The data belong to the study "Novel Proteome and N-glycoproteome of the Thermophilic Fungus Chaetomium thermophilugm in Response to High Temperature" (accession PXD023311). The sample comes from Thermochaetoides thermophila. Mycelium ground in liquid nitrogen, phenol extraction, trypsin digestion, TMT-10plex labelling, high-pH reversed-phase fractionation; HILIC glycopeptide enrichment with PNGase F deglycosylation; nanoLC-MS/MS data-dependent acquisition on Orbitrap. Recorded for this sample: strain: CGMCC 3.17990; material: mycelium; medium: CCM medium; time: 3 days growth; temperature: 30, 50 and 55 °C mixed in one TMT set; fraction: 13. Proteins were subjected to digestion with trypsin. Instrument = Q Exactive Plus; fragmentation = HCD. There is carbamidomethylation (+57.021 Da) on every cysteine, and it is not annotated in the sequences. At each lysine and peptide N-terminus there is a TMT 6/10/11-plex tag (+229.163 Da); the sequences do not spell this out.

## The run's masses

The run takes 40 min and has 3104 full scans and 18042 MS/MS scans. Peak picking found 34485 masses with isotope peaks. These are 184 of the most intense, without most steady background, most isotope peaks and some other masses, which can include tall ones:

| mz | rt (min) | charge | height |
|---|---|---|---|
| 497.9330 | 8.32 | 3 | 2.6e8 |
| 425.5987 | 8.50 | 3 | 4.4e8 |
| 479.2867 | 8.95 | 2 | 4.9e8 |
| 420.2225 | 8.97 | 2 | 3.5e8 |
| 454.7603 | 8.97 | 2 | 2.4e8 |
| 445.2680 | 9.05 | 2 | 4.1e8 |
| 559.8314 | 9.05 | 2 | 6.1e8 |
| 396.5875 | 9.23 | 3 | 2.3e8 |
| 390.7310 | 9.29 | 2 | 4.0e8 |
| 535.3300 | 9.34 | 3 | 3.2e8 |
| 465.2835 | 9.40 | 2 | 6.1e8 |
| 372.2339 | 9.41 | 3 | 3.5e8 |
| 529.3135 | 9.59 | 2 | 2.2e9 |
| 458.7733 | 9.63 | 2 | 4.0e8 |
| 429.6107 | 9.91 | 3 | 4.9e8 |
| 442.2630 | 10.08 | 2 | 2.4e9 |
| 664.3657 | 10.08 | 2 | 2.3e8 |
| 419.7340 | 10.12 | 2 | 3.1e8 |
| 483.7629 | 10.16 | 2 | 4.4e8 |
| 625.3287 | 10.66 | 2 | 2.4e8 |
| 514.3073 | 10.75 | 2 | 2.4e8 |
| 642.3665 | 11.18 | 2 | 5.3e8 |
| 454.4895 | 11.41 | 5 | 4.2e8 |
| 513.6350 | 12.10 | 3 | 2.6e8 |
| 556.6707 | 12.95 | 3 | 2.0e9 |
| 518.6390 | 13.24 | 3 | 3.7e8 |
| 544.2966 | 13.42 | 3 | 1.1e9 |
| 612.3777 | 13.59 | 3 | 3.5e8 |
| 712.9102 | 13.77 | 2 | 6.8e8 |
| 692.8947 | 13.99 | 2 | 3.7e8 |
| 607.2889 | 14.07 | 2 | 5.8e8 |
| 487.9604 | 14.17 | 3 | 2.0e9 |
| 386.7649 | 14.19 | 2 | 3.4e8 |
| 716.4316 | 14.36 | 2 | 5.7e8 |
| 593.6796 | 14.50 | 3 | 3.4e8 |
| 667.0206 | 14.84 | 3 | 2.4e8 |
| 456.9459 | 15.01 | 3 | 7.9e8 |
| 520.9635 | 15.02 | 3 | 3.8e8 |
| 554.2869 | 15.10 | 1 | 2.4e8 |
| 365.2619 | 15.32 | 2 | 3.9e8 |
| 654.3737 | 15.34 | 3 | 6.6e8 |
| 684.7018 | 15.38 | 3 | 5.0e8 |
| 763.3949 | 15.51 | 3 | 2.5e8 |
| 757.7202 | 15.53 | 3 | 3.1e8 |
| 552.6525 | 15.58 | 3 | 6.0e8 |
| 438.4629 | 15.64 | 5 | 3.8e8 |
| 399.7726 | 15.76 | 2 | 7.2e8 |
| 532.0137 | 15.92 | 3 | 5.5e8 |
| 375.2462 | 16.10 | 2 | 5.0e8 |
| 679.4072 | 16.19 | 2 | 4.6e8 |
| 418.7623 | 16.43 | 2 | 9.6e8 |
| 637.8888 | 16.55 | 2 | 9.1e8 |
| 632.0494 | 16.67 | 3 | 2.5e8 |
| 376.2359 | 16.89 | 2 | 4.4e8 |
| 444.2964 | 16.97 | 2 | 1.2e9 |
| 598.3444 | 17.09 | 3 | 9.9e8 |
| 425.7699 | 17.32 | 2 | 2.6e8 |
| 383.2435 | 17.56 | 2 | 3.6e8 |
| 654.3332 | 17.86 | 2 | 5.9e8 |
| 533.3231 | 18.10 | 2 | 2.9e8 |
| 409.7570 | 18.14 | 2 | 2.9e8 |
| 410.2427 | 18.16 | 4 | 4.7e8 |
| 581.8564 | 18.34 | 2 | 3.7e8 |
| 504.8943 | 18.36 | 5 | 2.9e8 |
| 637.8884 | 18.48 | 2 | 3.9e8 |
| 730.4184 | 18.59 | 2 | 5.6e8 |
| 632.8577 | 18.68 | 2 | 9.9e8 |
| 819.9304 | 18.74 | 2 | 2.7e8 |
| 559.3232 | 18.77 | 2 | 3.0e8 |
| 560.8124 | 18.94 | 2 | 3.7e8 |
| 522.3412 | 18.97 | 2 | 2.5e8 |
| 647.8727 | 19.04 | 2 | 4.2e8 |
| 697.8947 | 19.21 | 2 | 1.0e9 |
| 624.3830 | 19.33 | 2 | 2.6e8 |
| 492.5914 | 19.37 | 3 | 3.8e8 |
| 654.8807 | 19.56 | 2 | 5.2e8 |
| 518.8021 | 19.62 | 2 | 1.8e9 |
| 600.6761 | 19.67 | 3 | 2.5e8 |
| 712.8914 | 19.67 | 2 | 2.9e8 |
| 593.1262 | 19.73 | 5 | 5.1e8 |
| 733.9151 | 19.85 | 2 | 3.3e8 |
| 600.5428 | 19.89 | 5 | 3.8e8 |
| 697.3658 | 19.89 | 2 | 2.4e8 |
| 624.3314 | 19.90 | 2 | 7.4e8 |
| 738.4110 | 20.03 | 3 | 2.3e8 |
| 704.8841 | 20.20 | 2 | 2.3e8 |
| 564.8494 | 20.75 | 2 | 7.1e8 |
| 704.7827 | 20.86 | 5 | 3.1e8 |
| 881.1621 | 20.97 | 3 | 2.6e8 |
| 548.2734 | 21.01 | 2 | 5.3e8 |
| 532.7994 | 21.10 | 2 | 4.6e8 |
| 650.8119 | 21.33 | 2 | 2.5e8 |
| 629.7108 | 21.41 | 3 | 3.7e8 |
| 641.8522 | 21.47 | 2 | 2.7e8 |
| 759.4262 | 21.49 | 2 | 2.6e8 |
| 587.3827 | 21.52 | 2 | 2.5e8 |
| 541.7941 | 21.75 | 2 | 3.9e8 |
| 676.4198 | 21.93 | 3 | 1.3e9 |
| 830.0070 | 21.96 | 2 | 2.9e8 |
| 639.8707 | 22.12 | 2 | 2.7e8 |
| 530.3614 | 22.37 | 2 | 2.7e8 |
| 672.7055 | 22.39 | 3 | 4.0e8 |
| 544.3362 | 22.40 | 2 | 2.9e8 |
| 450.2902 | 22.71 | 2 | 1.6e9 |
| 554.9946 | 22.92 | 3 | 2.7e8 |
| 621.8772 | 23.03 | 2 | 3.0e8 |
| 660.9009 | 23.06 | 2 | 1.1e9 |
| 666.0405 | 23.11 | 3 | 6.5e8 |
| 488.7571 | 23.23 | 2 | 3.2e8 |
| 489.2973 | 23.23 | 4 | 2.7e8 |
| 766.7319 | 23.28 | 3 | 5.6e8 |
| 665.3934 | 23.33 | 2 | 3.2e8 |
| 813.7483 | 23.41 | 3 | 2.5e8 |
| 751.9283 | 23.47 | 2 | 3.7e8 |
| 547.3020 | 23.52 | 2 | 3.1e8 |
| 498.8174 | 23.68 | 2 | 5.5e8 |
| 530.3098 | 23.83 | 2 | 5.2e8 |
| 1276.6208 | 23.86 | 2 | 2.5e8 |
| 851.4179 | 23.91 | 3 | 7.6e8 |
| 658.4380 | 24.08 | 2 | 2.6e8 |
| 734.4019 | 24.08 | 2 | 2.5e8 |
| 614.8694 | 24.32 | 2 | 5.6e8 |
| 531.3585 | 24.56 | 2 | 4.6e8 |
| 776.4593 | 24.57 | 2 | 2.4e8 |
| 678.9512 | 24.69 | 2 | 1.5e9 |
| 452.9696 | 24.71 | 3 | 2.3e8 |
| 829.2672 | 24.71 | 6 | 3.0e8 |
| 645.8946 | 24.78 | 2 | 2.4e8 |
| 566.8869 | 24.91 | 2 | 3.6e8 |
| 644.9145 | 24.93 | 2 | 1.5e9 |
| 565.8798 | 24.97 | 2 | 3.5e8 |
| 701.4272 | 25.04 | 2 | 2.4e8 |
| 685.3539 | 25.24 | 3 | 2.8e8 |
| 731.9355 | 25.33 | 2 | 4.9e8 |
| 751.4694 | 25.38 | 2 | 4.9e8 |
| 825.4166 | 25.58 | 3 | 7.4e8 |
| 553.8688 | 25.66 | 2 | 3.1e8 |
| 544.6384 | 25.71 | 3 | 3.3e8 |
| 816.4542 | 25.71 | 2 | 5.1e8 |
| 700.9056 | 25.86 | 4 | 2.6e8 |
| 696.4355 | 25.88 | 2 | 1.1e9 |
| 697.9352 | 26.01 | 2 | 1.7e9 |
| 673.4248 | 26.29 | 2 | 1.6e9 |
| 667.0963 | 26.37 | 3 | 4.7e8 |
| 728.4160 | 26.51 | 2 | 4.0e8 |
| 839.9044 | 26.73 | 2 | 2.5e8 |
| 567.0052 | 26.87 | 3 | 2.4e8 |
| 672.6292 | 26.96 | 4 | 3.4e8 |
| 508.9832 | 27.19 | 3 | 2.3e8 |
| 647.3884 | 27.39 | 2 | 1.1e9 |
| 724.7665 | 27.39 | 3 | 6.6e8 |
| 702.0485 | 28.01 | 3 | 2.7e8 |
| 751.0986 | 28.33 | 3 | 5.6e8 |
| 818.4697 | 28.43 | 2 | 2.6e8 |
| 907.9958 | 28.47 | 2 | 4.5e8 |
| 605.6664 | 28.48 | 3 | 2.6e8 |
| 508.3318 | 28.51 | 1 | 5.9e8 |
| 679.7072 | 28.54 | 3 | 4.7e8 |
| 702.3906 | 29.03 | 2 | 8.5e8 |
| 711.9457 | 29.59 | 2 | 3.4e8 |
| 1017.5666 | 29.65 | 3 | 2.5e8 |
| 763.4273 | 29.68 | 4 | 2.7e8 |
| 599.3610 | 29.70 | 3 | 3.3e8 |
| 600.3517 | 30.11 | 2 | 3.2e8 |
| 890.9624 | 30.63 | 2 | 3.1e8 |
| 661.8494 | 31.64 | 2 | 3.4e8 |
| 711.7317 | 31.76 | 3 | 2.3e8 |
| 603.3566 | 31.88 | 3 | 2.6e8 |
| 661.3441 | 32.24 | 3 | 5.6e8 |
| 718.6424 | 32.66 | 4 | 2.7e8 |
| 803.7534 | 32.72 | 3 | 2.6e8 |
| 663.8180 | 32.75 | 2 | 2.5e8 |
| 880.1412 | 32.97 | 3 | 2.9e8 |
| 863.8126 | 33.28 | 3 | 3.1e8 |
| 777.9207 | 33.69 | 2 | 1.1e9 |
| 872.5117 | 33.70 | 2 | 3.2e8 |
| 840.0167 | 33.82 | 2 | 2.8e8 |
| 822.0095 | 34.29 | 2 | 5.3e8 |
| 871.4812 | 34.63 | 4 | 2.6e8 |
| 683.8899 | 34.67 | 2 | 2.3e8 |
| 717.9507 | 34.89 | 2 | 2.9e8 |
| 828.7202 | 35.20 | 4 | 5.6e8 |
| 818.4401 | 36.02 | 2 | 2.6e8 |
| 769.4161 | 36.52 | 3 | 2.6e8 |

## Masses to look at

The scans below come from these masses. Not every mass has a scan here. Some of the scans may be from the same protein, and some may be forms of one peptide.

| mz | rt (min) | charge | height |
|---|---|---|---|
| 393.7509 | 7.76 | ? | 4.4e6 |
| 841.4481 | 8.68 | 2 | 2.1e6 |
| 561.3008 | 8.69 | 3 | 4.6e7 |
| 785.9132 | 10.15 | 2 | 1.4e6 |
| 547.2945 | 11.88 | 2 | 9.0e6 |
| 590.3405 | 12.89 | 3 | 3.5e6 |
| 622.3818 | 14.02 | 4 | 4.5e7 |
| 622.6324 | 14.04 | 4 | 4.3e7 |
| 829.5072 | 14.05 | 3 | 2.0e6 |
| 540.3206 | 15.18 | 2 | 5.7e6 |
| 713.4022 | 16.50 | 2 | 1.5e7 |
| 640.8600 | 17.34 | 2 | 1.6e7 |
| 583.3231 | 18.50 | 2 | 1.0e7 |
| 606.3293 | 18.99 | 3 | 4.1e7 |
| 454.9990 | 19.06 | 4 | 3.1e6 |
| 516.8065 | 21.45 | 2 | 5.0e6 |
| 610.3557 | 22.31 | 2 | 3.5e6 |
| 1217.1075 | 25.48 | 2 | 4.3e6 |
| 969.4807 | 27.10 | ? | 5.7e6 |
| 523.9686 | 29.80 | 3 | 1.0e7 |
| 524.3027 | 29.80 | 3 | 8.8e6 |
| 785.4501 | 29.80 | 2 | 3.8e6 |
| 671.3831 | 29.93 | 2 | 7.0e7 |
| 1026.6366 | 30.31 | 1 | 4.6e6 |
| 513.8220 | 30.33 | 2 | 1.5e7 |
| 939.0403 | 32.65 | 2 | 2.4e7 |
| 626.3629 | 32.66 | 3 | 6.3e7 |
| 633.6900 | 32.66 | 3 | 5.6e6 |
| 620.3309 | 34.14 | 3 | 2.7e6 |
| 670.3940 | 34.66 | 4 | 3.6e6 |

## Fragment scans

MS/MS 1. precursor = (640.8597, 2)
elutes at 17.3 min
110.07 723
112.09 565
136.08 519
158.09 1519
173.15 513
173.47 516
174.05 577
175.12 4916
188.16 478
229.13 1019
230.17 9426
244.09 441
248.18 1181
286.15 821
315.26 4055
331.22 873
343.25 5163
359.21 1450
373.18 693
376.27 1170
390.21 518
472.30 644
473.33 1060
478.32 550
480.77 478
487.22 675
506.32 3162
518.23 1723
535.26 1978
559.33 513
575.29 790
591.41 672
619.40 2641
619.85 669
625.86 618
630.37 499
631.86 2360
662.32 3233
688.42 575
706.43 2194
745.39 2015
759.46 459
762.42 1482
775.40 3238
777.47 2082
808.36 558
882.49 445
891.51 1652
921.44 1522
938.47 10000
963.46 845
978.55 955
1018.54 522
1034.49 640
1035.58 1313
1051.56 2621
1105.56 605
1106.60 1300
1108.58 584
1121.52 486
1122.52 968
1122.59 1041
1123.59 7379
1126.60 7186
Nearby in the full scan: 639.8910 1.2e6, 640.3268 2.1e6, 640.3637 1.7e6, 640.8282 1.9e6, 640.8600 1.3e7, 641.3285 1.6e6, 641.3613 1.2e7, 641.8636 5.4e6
Proposed sequence: IYLSANSGAR
Confidence: firm, 99%
Source protein: Acetyl-CoA carboxylase-like protein (CTHT_0021690, G0S3L5, Chaetomium thermophilum)
Ion assignments: 112.09 is Imm-R-NH3; 136.08 is Imm-Y; 158.09 is y1-NH3; 175.12 is y1; 229.13 is y2-NH3; 230.17 is whole tag; 286.15 is y3-NH3; 315.26 is a1; 343.25 is b1; 373.18 is y4-NH3; 390.21 is y4; 478.32 is a2; 487.22 is y5-NH3; 506.32 is b2; 575.29 is y6; 591.41 is a3; 619.40 is b3; 631.86 is prec-H2O++; 662.32 is y7; 688.42 is b4-H2O; 706.43 is b4; 759.46 is b5-H2O; 775.40 is y8; 777.47 is b5; 891.51 is b6; 921.44 is y9-NH3; 938.47 is y9; 978.55 is b7; 1018.54 is b8-NH3; 1035.58 is b8; 1106.60 is b9

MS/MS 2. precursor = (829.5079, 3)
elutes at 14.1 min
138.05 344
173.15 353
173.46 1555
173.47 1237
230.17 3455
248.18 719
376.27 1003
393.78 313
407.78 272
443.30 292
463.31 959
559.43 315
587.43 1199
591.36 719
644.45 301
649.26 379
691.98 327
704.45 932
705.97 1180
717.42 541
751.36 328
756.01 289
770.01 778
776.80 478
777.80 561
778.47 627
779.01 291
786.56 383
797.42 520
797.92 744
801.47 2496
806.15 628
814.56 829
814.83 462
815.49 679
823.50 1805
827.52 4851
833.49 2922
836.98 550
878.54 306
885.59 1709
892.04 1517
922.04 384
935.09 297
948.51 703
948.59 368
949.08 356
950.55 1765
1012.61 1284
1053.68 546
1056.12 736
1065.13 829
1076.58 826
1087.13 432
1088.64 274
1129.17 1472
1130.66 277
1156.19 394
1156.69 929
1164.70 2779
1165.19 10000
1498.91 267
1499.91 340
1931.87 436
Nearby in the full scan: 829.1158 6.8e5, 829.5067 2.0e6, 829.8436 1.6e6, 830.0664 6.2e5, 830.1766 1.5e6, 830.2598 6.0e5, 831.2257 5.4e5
Proposed sequence: KGGLAPAKQDELQSK
Confidence: firm, 99%
Source protein: protein disulfide-isomerase (CTHT_0065740, G0SGB6, Chaetomium thermophilum)
Ion assignments: 230.17 is whole tag; 376.27 is y1; 407.78 is b4++; 443.30 is b5++; 463.31 is y2; 559.43 is a1; 587.43 is b1; 591.36 is y3; 644.45 is b2; 704.45 is y4; 705.97 is b8++; 717.42 is y8++; 770.01 is b9++; 786.56 is a4; 801.47 is y10++; 814.56 is b4; 815.49 is y5-H2O; 823.50 is prec-H2O+++; 827.52 is b10++; 833.49 is y5; 836.98 is y11++; 885.59 is b5; 892.04 is b11++; 922.04 is y13++; 948.51 is y6; 950.55 is y14++; 1012.61 is b13++; 1053.68 is b7; 1056.12 is b14++; 1076.58 is y7

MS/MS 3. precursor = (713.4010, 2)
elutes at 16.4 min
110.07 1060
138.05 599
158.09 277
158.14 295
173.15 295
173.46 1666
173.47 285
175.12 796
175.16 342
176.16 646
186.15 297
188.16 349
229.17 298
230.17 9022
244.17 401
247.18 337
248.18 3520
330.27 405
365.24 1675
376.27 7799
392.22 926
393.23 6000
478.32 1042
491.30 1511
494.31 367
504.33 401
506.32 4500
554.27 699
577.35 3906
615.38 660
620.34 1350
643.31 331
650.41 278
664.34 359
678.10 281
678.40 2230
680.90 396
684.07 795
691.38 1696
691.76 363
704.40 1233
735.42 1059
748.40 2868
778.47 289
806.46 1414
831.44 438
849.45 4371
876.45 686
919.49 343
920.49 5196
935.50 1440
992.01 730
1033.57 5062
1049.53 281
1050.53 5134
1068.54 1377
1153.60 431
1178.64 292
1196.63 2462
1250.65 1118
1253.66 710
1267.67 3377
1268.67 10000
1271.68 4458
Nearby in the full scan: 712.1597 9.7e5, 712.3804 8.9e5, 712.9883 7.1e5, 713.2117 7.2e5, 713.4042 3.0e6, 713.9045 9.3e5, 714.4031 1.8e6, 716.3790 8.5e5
Proposed sequence: YLATGAEDK
Confidence: firm, 99%
Source protein: Putative transcriptional repressor protein (CTHT_0070220, G0SHJ3, Chaetomium thermophilum)
Ion assignments: 230.17 is whole tag; 365.24 is a1; 376.27 is y1; 393.23 is b1; 478.32 is a2; 491.30 is y2; 506.32 is b2; 577.35 is b3; 620.34 is y3; 650.41 is a4; 678.40 is b4; 691.38 is y4; 704.40 is prec-H2O++; 735.42 is b5; 748.40 is y5; 778.47 is a6; 806.46 is b6; 831.44 is y6-H2O; 849.45 is y6; 920.49 is y7; 935.50 is b7; 1033.57 is y8; 1050.53 is b8

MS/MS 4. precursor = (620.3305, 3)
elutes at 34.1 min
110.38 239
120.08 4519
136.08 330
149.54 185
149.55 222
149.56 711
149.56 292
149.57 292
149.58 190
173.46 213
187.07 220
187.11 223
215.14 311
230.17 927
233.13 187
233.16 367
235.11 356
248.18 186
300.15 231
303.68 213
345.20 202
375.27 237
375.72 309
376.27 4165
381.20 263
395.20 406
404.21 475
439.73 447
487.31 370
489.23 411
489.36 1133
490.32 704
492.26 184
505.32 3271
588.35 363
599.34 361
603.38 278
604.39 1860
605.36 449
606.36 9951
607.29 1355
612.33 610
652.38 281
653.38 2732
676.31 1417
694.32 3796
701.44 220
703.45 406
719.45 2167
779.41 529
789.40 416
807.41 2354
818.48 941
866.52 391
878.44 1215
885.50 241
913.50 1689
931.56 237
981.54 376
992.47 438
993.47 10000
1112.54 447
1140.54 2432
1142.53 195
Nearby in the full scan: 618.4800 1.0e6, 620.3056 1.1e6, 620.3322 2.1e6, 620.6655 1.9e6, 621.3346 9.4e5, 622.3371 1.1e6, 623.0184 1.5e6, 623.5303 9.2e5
Proposed sequence: DFDSLAN[Deamidated]FITEK
Confidence: firm, 99%
Source protein: protein disulfide-isomerase (CTHT_0065740, G0SGB6, Chaetomium thermophilum)
Ion assignments: 120.08 is Imm-F; 187.07 is internal AN[Deamidated]; 215.14 is internal IT; 230.17 is whole tag; 300.15 is internal LAN[Deamidated]; 303.68 is y3++; 345.20 is b1; 376.27 is y1; 487.31 is y2-H2O; 492.26 is b2; 505.32 is y2; 588.35 is y3-H2O; 606.36 is y3; 607.29 is b3; 676.31 is b4-H2O; 694.32 is b4; 701.44 is y4-H2O; 719.45 is y4; 779.41 is a5; 789.40 is b5-H2O; 807.41 is b5; 866.52 is y5; 878.44 is b6; 981.54 is y6; 993.47 is b7; 1112.54 is a8; 1140.54 is b8

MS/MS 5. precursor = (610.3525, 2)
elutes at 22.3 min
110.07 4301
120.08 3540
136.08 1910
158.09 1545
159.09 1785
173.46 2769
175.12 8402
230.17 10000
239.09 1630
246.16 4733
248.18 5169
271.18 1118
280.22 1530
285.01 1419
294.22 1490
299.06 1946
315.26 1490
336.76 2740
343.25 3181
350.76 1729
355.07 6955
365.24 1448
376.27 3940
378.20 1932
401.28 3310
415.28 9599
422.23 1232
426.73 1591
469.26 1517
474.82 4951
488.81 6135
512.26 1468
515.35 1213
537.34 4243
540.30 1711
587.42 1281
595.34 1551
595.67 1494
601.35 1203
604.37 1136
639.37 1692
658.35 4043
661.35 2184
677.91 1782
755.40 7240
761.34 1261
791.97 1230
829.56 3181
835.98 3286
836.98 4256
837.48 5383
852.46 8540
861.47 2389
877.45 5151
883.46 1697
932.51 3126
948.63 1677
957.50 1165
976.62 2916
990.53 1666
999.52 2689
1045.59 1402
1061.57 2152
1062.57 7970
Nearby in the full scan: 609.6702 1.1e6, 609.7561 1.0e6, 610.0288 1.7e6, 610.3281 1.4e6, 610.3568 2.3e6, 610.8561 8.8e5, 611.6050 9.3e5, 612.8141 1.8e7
Proposed sequence: LSACLSAIR
Confidence: fair, 80%
Source protein: HECT-type E3 ubiquitin transferase (CTHT_0005350, G0RY44, Chaetomium thermophilum), if the peptide is right
Ion assignments: 158.09 is y1-NH3; 175.12 is y1; 230.17 is whole tag; 271.18 is y2-NH3; 315.26 is a1; 343.25 is b1; 601.35 is prec-H2O++; 661.35 is b4; 861.47 is b6; 877.45 is y8; 932.51 is b7; 1045.59 is b8

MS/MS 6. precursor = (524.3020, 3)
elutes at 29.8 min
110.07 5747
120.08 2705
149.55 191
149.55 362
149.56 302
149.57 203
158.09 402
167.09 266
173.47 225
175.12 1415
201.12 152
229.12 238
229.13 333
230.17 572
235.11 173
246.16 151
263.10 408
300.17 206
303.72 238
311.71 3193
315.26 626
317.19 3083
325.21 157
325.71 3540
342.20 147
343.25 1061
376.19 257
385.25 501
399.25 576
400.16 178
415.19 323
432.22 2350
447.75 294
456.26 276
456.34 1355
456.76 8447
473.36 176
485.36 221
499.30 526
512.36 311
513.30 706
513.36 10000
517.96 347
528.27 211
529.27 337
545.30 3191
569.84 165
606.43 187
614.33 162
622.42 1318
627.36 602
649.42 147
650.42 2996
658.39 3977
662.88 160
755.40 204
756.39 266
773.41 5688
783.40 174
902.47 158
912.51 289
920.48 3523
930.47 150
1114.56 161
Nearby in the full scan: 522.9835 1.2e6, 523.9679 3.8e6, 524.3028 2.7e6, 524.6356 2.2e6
Proposed sequence: ILGHFDLLDAAR at M+1
Confidence: firm, 99%
Source protein: Prenyltransferase alpha-alpha toroid domain-containing protein (CTHT_0000150, G0RXR8, Chaetomium thermophilum)
Ion assignments: 110.07 is Imm-H; 120.08 is Imm-F; 158.09 is y1-NH3; 175.12 is y1; 201.12 is internal DL-CO; 229.12 is internal DL; 229.13 is y2-NH3; 230.17 is whole tag; 235.11 is internal FD-CO; 246.16 is y2; 263.10 is internal FD; 300.17 is y3-NH3; 315.26 is a1; 317.19 is y3; 325.71 is b4++; 342.20 is internal DLL; 343.25 is b1; 376.19 is internal FDL; 399.25 is b5++; 400.16 is internal HFD; 415.19 is y4-NH3; 432.22 is y4; 447.75 is b6-H2O++; 456.34 is b2; 456.76 is b6++; 485.36 is a3; 513.30 is b7++; 513.36 is b3; 517.96 is prec-H2O+++; 528.27 is y5-NH3; 529.27 is y9++; 545.30 is y5; 569.84 is b8++; 614.33 is y11++; 622.42 is a4; 627.36 is b9++; 650.42 is b4; 658.39 is y6; 662.88 is b10++; 755.40 is y7-H2O; 756.39 is y7-NH3; 773.41 is y7; 902.47 is y8-H2O; 912.51 is b6; 920.48 is y8; 1114.56 is y10

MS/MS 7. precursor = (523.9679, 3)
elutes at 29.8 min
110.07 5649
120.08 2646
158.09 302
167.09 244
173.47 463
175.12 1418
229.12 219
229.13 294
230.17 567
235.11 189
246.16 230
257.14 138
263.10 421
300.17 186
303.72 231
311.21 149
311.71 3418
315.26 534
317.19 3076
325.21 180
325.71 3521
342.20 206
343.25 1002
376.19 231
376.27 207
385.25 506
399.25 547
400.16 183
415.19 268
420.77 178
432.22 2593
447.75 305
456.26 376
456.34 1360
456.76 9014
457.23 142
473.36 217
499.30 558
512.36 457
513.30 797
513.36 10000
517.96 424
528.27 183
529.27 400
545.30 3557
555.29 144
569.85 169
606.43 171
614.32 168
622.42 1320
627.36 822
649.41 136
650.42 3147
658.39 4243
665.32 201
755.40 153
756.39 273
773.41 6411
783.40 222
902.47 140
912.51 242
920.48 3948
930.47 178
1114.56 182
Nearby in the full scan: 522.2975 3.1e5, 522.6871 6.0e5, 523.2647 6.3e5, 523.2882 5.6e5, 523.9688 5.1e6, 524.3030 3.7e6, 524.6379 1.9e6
Proposed sequence: ILGHFDLLDAAR
Confidence: firm, 99%
Source protein: Prenyltransferase alpha-alpha toroid domain-containing protein (CTHT_0000150, G0RXR8, Chaetomium thermophilum)
Ion assignments: 110.07 is Imm-H; 120.08 is Imm-F; 158.09 is y1-NH3; 175.12 is y1; 229.12 is internal DL; 229.13 is y2-NH3; 230.17 is whole tag; 235.11 is internal FD-CO; 246.16 is y2; 263.10 is internal FD; 300.17 is y3-NH3; 315.26 is a1; 317.19 is y3; 325.71 is b4++; 342.20 is internal DLL; 343.25 is b1; 376.19 is internal FDL; 399.25 is b5++; 400.16 is internal HFD; 415.19 is y4-NH3; 432.22 is y4; 447.75 is b6-H2O++; 456.34 is b2; 456.76 is b6++; 457.23 is internal DLLD; 513.30 is b7++; 513.36 is b3; 517.96 is prec-H2O+++; 528.27 is y5-NH3; 529.27 is y9++; 545.30 is y5; 569.85 is b8++; 614.32 is y11++; 622.42 is a4; 627.36 is b9++; 650.42 is b4; 658.39 is y6; 755.40 is y7-H2O; 756.39 is y7-NH3; 773.41 is y7; 902.47 is y8-H2O; 912.51 is b6; 920.48 is y8; 1114.56 is y10

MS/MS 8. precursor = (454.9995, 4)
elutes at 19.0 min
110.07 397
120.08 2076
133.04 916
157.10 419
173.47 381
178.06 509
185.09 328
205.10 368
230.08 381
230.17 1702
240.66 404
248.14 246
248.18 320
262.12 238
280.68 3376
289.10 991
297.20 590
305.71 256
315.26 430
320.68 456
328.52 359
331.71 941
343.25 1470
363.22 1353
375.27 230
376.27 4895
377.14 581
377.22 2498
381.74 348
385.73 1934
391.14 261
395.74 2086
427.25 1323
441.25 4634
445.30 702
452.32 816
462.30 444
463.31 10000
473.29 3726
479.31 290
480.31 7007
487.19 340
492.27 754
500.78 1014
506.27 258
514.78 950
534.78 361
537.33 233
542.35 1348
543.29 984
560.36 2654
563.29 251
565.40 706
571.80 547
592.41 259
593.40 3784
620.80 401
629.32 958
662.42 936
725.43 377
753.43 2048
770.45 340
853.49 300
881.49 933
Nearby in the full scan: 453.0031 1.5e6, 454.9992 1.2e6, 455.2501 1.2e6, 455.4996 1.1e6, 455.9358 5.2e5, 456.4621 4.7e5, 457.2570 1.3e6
Proposed sequence: LHICQFGGDPSK
Confidence: firm, 99%
Source protein: Carboxylic ester hydrolase (CTHT_0031800, G0S4V4, Chaetomium thermophilum)
Ion assignments: 110.07 is Imm-H; 120.08 is Imm-F; 133.04 is Imm-C(cam); 157.10 is internal PS-CO; 185.09 is internal PS; 205.10 is internal FG; 230.08 is internal GGD; 230.17 is whole tag; 240.66 is b2++; 262.12 is internal FGG; 280.68 is y3++; 289.10 is internal CQ; 297.20 is b3++; 315.26 is a1; 343.25 is b1; 376.27 is y1; 377.14 is internal FGGD; 377.22 is b4++; 441.25 is b5++; 445.30 is y2-H2O; 452.32 is a2; 462.30 is b2-H2O; 463.31 is y2; 480.31 is b2; 506.27 is b6-NH3++; 514.78 is b6++; 534.78 is b7-NH3++; 542.35 is y3-H2O; 543.29 is b7++; 560.36 is y3; 563.29 is b8-NH3++; 565.40 is a3; 571.80 is b8++; 593.40 is b3; 620.80 is b9-NH3++; 629.32 is b9++; 725.43 is a4; 753.43 is b4; 853.49 is a5; 881.49 is b5

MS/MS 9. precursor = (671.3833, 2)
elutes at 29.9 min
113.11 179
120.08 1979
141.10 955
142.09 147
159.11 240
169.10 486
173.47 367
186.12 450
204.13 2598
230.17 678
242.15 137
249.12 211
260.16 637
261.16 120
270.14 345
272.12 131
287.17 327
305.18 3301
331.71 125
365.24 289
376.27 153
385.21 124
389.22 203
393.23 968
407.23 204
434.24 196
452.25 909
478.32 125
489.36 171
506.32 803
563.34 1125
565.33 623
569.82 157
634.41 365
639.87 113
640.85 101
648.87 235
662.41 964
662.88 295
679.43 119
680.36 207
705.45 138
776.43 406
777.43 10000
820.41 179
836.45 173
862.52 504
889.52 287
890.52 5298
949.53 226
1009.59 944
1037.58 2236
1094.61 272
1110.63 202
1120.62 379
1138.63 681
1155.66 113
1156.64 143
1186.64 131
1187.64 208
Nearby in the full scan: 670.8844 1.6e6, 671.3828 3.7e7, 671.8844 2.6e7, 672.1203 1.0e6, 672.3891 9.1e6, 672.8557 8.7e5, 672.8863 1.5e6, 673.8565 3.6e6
Proposed sequence: no reliable match

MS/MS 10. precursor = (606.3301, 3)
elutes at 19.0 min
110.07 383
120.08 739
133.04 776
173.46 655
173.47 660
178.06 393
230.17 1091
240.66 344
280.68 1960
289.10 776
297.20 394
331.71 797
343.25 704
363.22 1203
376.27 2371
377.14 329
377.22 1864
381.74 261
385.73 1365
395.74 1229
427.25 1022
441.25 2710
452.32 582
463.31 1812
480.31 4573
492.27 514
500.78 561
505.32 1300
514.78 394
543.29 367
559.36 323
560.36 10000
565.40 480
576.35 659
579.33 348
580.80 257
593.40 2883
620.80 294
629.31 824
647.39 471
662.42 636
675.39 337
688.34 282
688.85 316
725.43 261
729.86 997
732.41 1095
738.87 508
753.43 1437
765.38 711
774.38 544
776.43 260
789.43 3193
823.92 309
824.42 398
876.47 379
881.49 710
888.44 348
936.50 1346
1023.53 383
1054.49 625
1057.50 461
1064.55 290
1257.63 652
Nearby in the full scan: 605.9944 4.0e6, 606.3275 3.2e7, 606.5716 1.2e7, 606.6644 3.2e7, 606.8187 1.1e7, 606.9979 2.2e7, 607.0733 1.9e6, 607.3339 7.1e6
Same neutral mass as scan 8, at another charge and at about the same time. The peaks in common include scan 8's b5++, b6++, b7++, b9++, y1, y2, y3 and y3++.
Proposed sequence: LHICQFGGDPSK
Confidence: firm, 99%
Source protein: Carboxylic ester hydrolase (CTHT_0031800, G0S4V4, Chaetomium thermophilum)
Ion assignments: 110.07 is Imm-H; 120.08 is Imm-F; 133.04 is Imm-C(cam); 230.17 is whole tag; 240.66 is b2++; 280.68 is y3++; 289.10 is internal CQ; 297.20 is b3++; 343.25 is b1; 376.27 is y1; 377.14 is internal FGGD; 377.22 is b4++; 441.25 is b5++; 452.32 is a2; 463.31 is y2; 480.31 is b2; 514.78 is b6++; 543.29 is b7++; 560.36 is y3; 565.40 is a3; 593.40 is b3; 620.80 is b9-NH3++; 629.31 is b9++; 675.39 is y4; 725.43 is a4; 732.41 is y5; 753.43 is b4; 789.43 is y6; 881.49 is b5; 936.50 is y7; 1064.55 is y8; 1257.63 is b9

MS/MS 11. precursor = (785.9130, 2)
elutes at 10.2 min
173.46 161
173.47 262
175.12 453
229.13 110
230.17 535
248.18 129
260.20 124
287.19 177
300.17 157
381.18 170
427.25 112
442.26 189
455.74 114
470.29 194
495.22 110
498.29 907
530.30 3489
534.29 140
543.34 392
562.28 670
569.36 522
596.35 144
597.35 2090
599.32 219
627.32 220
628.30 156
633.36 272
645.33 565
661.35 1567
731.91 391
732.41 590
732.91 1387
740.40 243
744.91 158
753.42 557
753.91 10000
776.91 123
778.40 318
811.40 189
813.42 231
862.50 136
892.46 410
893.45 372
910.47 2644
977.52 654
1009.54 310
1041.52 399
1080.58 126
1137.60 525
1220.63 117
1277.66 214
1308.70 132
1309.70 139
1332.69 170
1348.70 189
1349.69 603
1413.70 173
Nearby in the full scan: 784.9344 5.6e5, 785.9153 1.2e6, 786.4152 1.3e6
Proposed sequence: GM[Oxidation]GAVPPAN[Deamidated]GGVAAR
Confidence: firm, 99%
Source protein: Putative transcriptional repressor protein (CTHT_0070220, G0SHJ3, Chaetomium thermophilum)
Ion assignments: 175.12 is y1; 229.13 is y2-NH3; 230.17 is whole tag; 287.19 is b1; 300.17 is y3-NH3; 381.18 is internal PPAN[Deamidated]; 427.25 is b3-CH4SO; 455.74 is y10++; 495.22 is internal PPAN[Deamidated]GG; 498.29 is b4-CH4SO; 530.30 is y6; 534.29 is a4; 562.28 is b4; 597.35 is b5-CH4SO; 628.30 is y7-NH3; 633.36 is a5; 645.33 is y7; 661.35 is b5; 740.40 is b6-H2O; 753.91 is prec-CH4SO++; 776.91 is prec-H2O++; 813.42 is y9; 862.50 is b8-CH4SO; 893.45 is y10-NH3; 910.47 is y10; 977.52 is b9-CH4SO; 1009.54 is y11; 1041.52 is b9; 1080.58 is y12; 1137.60 is y13; 1220.63 is y14-CH4SO

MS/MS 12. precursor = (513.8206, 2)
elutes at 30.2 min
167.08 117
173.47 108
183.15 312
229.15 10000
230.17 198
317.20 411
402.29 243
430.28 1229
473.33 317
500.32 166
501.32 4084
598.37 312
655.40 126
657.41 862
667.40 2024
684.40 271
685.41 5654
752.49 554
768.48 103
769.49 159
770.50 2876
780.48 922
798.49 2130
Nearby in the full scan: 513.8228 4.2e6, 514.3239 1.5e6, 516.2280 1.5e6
Proposed sequence: SLAPSIPI
Confidence: firm, 99%
Source protein: Carboxylic ester hydrolase (CTHT_0031800, G0S4V4, Chaetomium thermophilum)
Ion assignments: 229.15 is y2; 230.17 is whole tag; 317.20 is b1; 402.29 is a2; 430.28 is b2; 473.33 is a3; 501.32 is b3; 598.37 is b4; 657.41 is a5; 667.40 is b5-H2O; 685.41 is b5; 770.50 is a6; 780.48 is b6-H2O; 798.49 is b6

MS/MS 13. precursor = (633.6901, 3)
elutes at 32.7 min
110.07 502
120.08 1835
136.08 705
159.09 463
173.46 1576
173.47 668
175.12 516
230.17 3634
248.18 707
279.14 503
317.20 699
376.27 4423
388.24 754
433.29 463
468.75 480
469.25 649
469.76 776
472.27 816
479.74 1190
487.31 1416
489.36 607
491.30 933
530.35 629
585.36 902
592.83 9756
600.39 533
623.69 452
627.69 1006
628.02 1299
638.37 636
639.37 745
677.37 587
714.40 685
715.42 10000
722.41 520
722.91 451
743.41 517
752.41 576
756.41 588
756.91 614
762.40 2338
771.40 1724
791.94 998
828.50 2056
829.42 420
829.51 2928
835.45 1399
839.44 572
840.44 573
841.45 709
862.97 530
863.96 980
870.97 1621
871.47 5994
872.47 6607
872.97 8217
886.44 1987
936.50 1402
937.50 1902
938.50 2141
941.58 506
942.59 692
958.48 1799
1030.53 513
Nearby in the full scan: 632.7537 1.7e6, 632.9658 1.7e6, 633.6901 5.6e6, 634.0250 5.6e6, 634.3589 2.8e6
Proposed sequence: unidentified

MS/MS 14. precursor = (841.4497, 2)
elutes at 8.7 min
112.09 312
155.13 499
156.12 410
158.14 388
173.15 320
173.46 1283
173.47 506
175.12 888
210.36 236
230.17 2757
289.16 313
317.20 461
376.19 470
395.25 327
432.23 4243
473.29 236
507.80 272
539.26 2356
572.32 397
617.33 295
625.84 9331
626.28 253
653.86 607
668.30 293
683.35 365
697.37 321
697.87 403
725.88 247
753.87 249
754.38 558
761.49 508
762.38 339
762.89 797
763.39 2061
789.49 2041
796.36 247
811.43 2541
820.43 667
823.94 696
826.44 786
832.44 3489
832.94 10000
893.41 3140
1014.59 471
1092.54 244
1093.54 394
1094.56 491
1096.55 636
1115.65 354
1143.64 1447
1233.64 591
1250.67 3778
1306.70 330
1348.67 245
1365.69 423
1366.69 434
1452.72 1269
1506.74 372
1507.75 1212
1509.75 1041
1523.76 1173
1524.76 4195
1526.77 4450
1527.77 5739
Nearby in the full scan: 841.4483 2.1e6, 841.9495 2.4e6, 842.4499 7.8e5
Proposed sequence: SDKPQEYSGGR
Confidence: firm, 99%
Source protein: protein disulfide-isomerase (CTHT_0065740, G0SGB6, Chaetomium thermophilum)
Ion assignments: 112.09 is Imm-R-NH3; 175.12 is y1; 230.17 is whole tag; 289.16 is y3; 317.20 is b1; 376.19 is y4; 432.23 is b2; 473.29 is internal DK; 507.80 is b5++; 539.26 is y5; 572.32 is b6++; 617.33 is y9-NH3++; 625.84 is y9++; 653.86 is b7++; 668.30 is y6; 683.35 is y10++; 697.37 is b8++; 697.87 is b8++ M+1; 725.88 is b9++; 754.38 is b10++; 761.49 is a3; 789.49 is b3; 796.36 is y7; 832.44 is prec-H2O++; 832.94 is prec-NH3++; 893.41 is y8; 1014.59 is b5; 1115.65 is a6; 1143.64 is b6; 1233.64 is y9-NH3; 1250.67 is y9; 1306.70 is b7; 1348.67 is y10-NH3; 1365.69 is y10; 1366.69 is y10 M+1

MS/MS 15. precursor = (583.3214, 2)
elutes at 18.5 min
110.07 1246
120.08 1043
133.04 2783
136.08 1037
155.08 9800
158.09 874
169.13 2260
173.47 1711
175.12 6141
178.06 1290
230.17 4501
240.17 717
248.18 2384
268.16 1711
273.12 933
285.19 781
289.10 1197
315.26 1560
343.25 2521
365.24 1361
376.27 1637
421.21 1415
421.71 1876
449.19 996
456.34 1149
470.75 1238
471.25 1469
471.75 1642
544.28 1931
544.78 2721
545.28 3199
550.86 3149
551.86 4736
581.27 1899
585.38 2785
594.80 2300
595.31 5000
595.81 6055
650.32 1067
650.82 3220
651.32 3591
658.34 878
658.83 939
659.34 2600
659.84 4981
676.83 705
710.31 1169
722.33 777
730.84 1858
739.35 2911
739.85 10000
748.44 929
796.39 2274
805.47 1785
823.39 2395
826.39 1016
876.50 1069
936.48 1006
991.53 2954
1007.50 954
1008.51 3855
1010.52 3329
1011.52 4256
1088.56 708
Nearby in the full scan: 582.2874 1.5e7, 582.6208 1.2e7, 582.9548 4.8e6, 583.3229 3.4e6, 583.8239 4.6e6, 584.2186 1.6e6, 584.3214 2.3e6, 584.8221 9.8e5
Proposed sequence: LIEYGADR
Confidence: firm, 99%
Source protein: Palmitoyltransferase (CTHT_0022030, G0S400, Chaetomium thermophilum)
Ion assignments: 136.08 is Imm-Y; 158.09 is y1-NH3; 175.12 is y1; 230.17 is whole tag; 273.12 is y2-NH3; 315.26 is a1; 343.25 is b1; 456.34 is b2; 581.27 is y5; 585.38 is b3; 710.31 is y6; 748.44 is b4; 805.47 is b5; 823.39 is y7; 876.50 is b6; 991.53 is b7

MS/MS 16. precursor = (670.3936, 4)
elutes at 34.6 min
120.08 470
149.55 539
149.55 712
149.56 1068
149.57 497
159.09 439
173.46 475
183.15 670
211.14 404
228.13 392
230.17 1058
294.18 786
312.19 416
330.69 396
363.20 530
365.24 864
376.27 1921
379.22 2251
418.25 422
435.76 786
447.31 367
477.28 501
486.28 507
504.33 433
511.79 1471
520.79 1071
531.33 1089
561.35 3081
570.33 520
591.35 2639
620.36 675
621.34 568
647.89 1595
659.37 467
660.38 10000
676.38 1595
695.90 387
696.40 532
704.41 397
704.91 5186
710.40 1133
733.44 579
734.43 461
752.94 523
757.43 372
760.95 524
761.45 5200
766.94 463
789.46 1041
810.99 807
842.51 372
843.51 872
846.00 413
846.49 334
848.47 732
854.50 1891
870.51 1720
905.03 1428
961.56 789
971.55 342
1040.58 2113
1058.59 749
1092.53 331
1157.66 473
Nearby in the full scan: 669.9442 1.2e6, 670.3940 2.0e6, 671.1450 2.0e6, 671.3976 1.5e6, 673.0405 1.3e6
Proposed sequence: STLEPLTSVLNLYLDGQKAR at M+2
Confidence: fair, 70%
Runners-up: STLEPLTSVLNLYLDGQ[Deamidated]KAR at M+1 [speculative, 5%]
The extra dalton could be deamidation or an isotope peak.
Source protein: Acetyl-CoA carboxylase-like protein (CTHT_0021690, G0S3L5, Chaetomium thermophilum), if the peptide is right
Ion assignments, assuming the first: 230.17 is whole tag; 294.18 is internal PLT-H2O; 312.19 is internal PLT; 418.25 is b2; 531.33 is b3; 660.38 is b4; 757.43 is b5; 842.51 is a6; 843.51 is a6 M+1; 870.51 is b6; 971.55 is b7; 1040.58 is b8-H2O; 1058.59 is b8; 1157.66 is b9

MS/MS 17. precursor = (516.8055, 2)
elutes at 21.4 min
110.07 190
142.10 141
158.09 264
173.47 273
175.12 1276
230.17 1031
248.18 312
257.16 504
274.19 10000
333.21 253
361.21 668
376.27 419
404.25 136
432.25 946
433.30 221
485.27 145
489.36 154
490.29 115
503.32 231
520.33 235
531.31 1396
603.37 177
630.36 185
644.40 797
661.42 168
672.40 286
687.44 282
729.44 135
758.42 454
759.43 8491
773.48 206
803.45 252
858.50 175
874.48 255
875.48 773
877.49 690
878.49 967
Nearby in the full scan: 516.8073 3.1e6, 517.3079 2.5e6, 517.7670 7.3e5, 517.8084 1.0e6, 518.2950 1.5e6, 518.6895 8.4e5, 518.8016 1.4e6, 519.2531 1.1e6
Proposed sequence: MAVLDVR
Confidence: firm, 99%
Source protein: Uncharacterized protein (CTHT_0052020, G0SDJ6, Chaetomium thermophilum)
Ion assignments: 158.09 is y1-NH3; 175.12 is y1; 230.17 is whole tag; 257.16 is y2-NH3; 274.19 is y2; 333.21 is a1; 361.21 is b1; 404.25 is a2; 432.25 is b2; 485.27 is y4-NH3; 503.32 is a3; 531.31 is b3; 644.40 is b4; 672.40 is y6; 759.43 is b5; 858.50 is b6

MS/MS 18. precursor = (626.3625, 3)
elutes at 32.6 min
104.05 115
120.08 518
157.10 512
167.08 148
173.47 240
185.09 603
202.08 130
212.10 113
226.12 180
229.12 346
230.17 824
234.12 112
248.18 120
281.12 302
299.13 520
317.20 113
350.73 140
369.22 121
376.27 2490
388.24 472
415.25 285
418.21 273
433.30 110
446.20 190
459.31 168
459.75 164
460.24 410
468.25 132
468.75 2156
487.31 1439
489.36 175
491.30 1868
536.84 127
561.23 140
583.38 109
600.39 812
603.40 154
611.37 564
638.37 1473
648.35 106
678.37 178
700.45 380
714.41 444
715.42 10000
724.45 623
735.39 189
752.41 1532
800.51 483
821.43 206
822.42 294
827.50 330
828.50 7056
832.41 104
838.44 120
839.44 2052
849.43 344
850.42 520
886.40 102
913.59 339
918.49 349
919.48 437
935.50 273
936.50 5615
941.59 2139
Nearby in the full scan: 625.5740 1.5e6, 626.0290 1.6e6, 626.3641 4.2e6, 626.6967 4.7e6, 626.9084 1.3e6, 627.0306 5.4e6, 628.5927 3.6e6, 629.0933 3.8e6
Proposed sequence: SAVLDLIPSNFDK
Confidence: firm, 99%
Source protein: protein disulfide-isomerase (CTHT_0065740, G0SGB6, Chaetomium thermophilum)
Ion assignments: 120.08 is Imm-F; 157.10 is internal PS-CO; 167.08 is internal PS-H2O; 185.09 is internal PS; 202.08 is internal SN; 229.12 is internal LD; 230.17 is whole tag; 281.12 is internal PSN-H2O; 299.13 is internal PSN; 317.20 is b1; 376.27 is y1; 388.24 is b2; 446.20 is internal PSNF; 459.31 is a3; 459.75 is y6-H2O++; 460.24 is y6-NH3++; 468.75 is y6++; 487.31 is b3; 491.30 is y2; 561.23 is internal PSNFD; 600.39 is b4; 638.37 is y3; 715.42 is b5; 735.39 is y4-NH3; 752.41 is y4; 800.51 is a6; 821.43 is y5-H2O; 822.42 is y5-NH3; 828.50 is b6; 839.44 is y5; 913.59 is a7; 918.49 is y6-H2O; 919.48 is y6-NH3; 936.50 is y6; 941.59 is b7

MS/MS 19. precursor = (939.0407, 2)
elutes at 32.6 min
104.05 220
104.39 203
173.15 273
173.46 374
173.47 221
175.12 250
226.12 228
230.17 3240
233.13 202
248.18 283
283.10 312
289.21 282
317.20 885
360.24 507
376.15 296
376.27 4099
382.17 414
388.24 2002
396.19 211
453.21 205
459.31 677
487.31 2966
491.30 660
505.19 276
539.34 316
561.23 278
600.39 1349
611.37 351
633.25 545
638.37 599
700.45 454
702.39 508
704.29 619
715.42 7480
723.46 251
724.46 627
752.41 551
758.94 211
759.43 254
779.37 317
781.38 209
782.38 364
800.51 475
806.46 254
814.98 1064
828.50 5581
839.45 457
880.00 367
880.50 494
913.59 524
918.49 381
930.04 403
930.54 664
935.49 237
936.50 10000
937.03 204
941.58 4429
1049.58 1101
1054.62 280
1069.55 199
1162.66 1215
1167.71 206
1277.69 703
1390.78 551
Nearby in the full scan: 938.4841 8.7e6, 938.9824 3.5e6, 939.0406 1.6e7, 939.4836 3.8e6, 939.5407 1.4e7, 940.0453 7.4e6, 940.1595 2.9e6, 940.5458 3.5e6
The same neutral mass as scan 18, at another charge and at about the same time. Recurring here: scan 18's b6, b7, y1, y2, y3, y4, y5 and y6.
Proposed sequence: SAVLDLIPSNFDK
Confidence: firm, 99%
Source protein: protein disulfide-isomerase (CTHT_0065740, G0SGB6, Chaetomium thermophilum)
Ion assignments: 230.17 is whole tag; 289.21 is a1; 317.20 is b1; 360.24 is a2; 376.27 is y1; 388.24 is b2; 459.31 is a3; 487.31 is b3; 491.30 is y2; 561.23 is internal PSNFD; 600.39 is b4; 638.37 is y3; 715.42 is b5; 752.41 is y4; 800.51 is a6; 828.50 is b6; 839.45 is y5; 913.59 is a7; 918.49 is y6-H2O; 930.04 is prec-H2O++; 930.54 is prec-H2O++ M+1; 936.50 is y6; 941.58 is b7; 1049.58 is y7; 1162.66 is y8; 1277.69 is y9; 1390.78 is y10

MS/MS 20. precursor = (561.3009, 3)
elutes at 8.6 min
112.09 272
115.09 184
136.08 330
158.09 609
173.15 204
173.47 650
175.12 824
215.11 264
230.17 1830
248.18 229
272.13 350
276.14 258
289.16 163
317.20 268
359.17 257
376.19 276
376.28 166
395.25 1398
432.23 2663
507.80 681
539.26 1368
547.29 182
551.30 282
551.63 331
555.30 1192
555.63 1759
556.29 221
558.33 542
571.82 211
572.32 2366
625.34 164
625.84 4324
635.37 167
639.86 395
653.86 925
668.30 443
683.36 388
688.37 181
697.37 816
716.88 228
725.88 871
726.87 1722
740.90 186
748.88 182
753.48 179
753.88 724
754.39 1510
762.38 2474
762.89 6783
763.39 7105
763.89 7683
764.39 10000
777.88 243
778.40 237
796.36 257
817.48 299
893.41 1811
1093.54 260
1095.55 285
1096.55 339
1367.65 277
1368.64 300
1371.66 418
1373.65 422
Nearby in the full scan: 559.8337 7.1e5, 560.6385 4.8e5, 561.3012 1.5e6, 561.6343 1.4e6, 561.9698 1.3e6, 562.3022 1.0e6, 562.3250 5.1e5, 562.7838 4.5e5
Same neutral mass as scan 14, in a different charge state and at about the same time. The peaks in common include that scan's y3, y4, y5, y6, y7, y8, y9++ and y10++.
Proposed sequence: SDKPQEYSGGR
Confidence: firm, 99%
Source protein: protein disulfide-isomerase (CTHT_0065740, G0SGB6, Chaetomium thermophilum)
Ion assignments: 112.09 is Imm-R-NH3; 136.08 is Imm-Y; 158.09 is y1-NH3; 175.12 is y1; 215.11 is y2-NH3; 230.17 is whole tag; 272.13 is y3-NH3; 289.16 is y3; 317.20 is b1; 359.17 is y4-NH3; 376.19 is y4; 395.25 is b3++; 432.23 is b2; 507.80 is b5++; 539.26 is y5; 555.30 is prec-H2O+++; 555.63 is prec-NH3+++; 572.32 is b6++; 625.84 is y9++; 653.86 is b7++; 668.30 is y6; 683.36 is y10++; 688.37 is b8-H2O++; 697.37 is b8++; 716.88 is b9-H2O++; 725.88 is b9++; 754.39 is b10++; 796.36 is y7; 893.41 is y8

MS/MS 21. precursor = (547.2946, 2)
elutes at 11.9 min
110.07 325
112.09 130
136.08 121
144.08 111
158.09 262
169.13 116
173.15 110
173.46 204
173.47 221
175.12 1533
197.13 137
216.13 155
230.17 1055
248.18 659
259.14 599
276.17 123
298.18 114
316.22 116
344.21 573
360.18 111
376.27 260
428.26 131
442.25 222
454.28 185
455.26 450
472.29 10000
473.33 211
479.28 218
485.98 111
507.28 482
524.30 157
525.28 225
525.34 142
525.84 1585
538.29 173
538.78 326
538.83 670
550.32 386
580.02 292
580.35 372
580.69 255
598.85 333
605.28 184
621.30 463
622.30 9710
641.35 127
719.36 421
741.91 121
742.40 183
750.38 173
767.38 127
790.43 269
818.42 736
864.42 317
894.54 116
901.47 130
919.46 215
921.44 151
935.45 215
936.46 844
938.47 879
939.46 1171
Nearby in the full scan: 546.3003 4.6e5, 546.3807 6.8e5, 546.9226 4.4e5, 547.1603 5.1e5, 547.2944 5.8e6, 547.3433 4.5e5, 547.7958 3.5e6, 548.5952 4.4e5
Proposed sequence: NYDPVTR
Confidence: firm, 99%
Source protein: Uncharacterized protein (CTHT_0052020, G0SDJ6, Chaetomium thermophilum)
Ion assignments: 112.09 is Imm-R-NH3; 136.08 is Imm-Y; 158.09 is y1-NH3; 169.13 is internal PV-CO; 175.12 is y1; 197.13 is internal PV; 230.17 is whole tag; 259.14 is y2-NH3; 276.17 is y2; 298.18 is internal PVT; 316.22 is a1; 344.21 is b1; 454.28 is y4-H2O; 455.26 is y4-NH3; 472.29 is y4; 479.28 is a2; 507.28 is b2; 538.29 is prec-H2O++; 538.78 is prec-NH3++; 605.28 is b3-NH3; 622.30 is b3; 719.36 is b4; 750.38 is y6; 790.43 is a5; 818.42 is b5; 901.47 is b6-H2O

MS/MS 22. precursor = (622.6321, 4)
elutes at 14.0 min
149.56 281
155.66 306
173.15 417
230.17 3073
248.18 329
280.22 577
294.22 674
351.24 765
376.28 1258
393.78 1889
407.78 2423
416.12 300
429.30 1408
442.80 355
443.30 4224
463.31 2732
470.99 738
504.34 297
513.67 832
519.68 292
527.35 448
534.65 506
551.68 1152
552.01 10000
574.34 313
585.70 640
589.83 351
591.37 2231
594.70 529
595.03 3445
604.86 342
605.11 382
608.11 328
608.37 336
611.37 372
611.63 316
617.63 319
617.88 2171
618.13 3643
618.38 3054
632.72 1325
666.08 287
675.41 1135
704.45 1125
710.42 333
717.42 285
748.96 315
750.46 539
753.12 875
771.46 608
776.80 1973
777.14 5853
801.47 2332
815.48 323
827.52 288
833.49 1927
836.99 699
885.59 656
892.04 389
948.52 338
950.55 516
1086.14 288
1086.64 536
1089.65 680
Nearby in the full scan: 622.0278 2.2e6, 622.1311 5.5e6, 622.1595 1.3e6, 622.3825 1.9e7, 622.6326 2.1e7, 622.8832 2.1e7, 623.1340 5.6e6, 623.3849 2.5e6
Proposed sequence: KGGLAPAKQDELQSK at M+1
Confidence: firm, 99%
Source protein: protein disulfide-isomerase (CTHT_0065740, G0SGB6, Chaetomium thermophilum)
Ion assignments: 230.17 is whole tag; 294.22 is b1++; 351.24 is b3++; 376.28 is y1; 407.78 is b4++; 429.30 is internal AK; 443.30 is b5++; 463.31 is y2; 470.99 is b8+++; 513.67 is b9+++; 527.35 is b7++; 534.65 is y10+++; 552.01 is b10+++; 574.34 is y3-NH3; 591.37 is y3; 595.03 is b11+++; 617.88 is prec-H2O++++; 618.13 is prec-NH3++++; 618.38 is prec-NH3++++ M+1; 632.72 is b12+++; 675.41 is b13+++; 704.45 is y4; 717.42 is y8++; 801.47 is y10++; 815.48 is y5-H2O; 827.52 is b10++; 833.49 is y5; 836.99 is y11++; 885.59 is b5; 892.04 is b11++; 948.52 is y6; 950.55 is y14++

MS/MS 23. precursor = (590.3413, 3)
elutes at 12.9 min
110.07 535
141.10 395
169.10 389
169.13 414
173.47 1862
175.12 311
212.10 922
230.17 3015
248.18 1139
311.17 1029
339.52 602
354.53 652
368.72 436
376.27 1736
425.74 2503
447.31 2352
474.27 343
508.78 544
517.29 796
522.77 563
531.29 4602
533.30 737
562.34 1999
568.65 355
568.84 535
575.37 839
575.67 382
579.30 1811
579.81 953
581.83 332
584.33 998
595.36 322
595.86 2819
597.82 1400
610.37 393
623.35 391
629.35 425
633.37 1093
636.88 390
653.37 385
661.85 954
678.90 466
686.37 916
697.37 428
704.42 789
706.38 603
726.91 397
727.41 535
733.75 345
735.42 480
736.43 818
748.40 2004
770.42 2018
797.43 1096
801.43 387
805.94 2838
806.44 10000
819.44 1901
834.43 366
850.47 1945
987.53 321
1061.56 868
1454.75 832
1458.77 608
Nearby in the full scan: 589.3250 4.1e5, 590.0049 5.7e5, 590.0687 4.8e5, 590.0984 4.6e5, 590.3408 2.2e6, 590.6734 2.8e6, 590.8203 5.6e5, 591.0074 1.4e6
Proposed sequence: SFDKEEQAK
Confidence: firm, 99%
Source protein: HECT-type E3 ubiquitin transferase (CTHT_0005350, G0RY44, Chaetomium thermophilum)
Ion assignments: 230.17 is whole tag; 376.27 is y1; 447.31 is y2; 533.30 is b5++; 575.37 is y3; 579.30 is b3; 584.33 is prec-H2O+++; 595.86 is y6++; 597.82 is b6++; 653.37 is y7++; 661.85 is b7++; 697.37 is b8++; 704.42 is y4; 726.91 is y8++; 727.41 is y8++ M+1

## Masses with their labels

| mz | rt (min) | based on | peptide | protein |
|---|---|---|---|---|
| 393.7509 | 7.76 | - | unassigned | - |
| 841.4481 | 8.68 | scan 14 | SDKPQEYSGGR | protein disulfide-isomerase (G0SGB6) |
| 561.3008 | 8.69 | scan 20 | SDKPQEYSGGR | protein disulfide-isomerase (G0SGB6) |
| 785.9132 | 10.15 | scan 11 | GM[Oxidation]GAVPPAN[Deamidated]GGVAAR | Putative transcriptional repressor protein (G0SHJ3) |
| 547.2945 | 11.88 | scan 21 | NYDPVTR | Uncharacterized protein (G0SDJ6) |
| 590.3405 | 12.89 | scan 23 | SFDKEEQAK | HECT-type E3 ubiquitin transferase (G0RY44) |
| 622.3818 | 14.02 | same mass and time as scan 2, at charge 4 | KGGLAPAKQDELQSK | protein disulfide-isomerase (G0SGB6) |
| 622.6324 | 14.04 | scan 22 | KGGLAPAKQDELQSK at M+1 | protein disulfide-isomerase (G0SGB6) |
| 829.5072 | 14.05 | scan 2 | KGGLAPAKQDELQSK | protein disulfide-isomerase (G0SGB6) |
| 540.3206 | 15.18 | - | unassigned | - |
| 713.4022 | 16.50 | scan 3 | YLATGAEDK | Putative transcriptional repressor protein (G0SHJ3) |
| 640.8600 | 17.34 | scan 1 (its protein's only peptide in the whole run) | IYLSANSGAR | Acetyl-CoA carboxylase-like protein (G0S3L5) (rests on one peptide) |
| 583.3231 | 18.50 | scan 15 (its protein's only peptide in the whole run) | LIEYGADR | Palmitoyltransferase (G0S400) (rests on one peptide) |
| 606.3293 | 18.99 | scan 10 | LHICQFGGDPSK | Carboxylic ester hydrolase (G0S4V4) |
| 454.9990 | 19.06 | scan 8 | LHICQFGGDPSK | Carboxylic ester hydrolase (G0S4V4) |
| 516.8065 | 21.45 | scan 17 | MAVLDVR | Uncharacterized protein (G0SDJ6) |
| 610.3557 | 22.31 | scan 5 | LSACLSAIR (uncertain) | HECT-type E3 ubiquitin transferase (G0RY44), if the peptide is right |
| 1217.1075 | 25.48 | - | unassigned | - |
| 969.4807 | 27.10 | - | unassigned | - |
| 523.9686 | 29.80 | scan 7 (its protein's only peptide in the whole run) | ILGHFDLLDAAR | Prenyltransferase alpha-alpha toroid domain-containing protein (G0RXR8) (rests on one peptide) |
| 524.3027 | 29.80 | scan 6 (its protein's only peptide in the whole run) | ILGHFDLLDAAR at M+1 | Prenyltransferase alpha-alpha toroid domain-containing protein (G0RXR8) (rests on one peptide) |
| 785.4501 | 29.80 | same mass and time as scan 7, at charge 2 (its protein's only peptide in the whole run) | ILGHFDLLDAAR | Prenyltransferase alpha-alpha toroid domain-containing protein (G0RXR8) (rests on one peptide) |
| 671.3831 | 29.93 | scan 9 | unassigned | - |
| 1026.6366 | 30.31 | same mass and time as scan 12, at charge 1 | SLAPSIPI | Carboxylic ester hydrolase (G0S4V4) |
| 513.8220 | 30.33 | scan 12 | SLAPSIPI | Carboxylic ester hydrolase (G0S4V4) |
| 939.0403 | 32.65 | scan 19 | SAVLDLIPSNFDK | protein disulfide-isomerase (G0SGB6) |
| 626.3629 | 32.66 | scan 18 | SAVLDLIPSNFDK | protein disulfide-isomerase (G0SGB6) |
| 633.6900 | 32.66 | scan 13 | unassigned | - |
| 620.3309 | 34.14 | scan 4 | DFDSLAN[Deamidated]FITEK | protein disulfide-isomerase (G0SGB6) |
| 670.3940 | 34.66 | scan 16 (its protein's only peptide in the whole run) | STLEPLTSVLNLYLDGQKAR at M+2 (uncertain) | Acetyl-CoA carboxylase-like protein (G0S3L5), if the peptide is right (rests on one peptide) |

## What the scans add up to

- Scans 2, 4, 14, 18, 19, 20 and 22: 4 peptides of protein disulfide-isomerase (CTHT_0065740, G0SGB6, Chaetomium thermophilum). These scans cover residues 20-32, 106-128 and 337-351 of its 372 residues.
- Scans 3 and 11: 2 peptides of Putative transcriptional repressor protein (CTHT_0070220, G0SHJ3, Chaetomium thermophilum). These scans cover residues 9-23 and 374-382 of its 624 residues.
- Scans 8, 10 and 12: 2 peptides of Carboxylic ester hydrolase (CTHT_0031800, G0S4V4, Chaetomium thermophilum). These scans cover residues 236-247 and 620-627 of its 627 residues.
- Scans 17 and 21: 2 peptides of Uncharacterized protein (CTHT_0052020, G0SDJ6, Chaetomium thermophilum). These scans cover residues 69-75 and 144-150 of its 233 residues.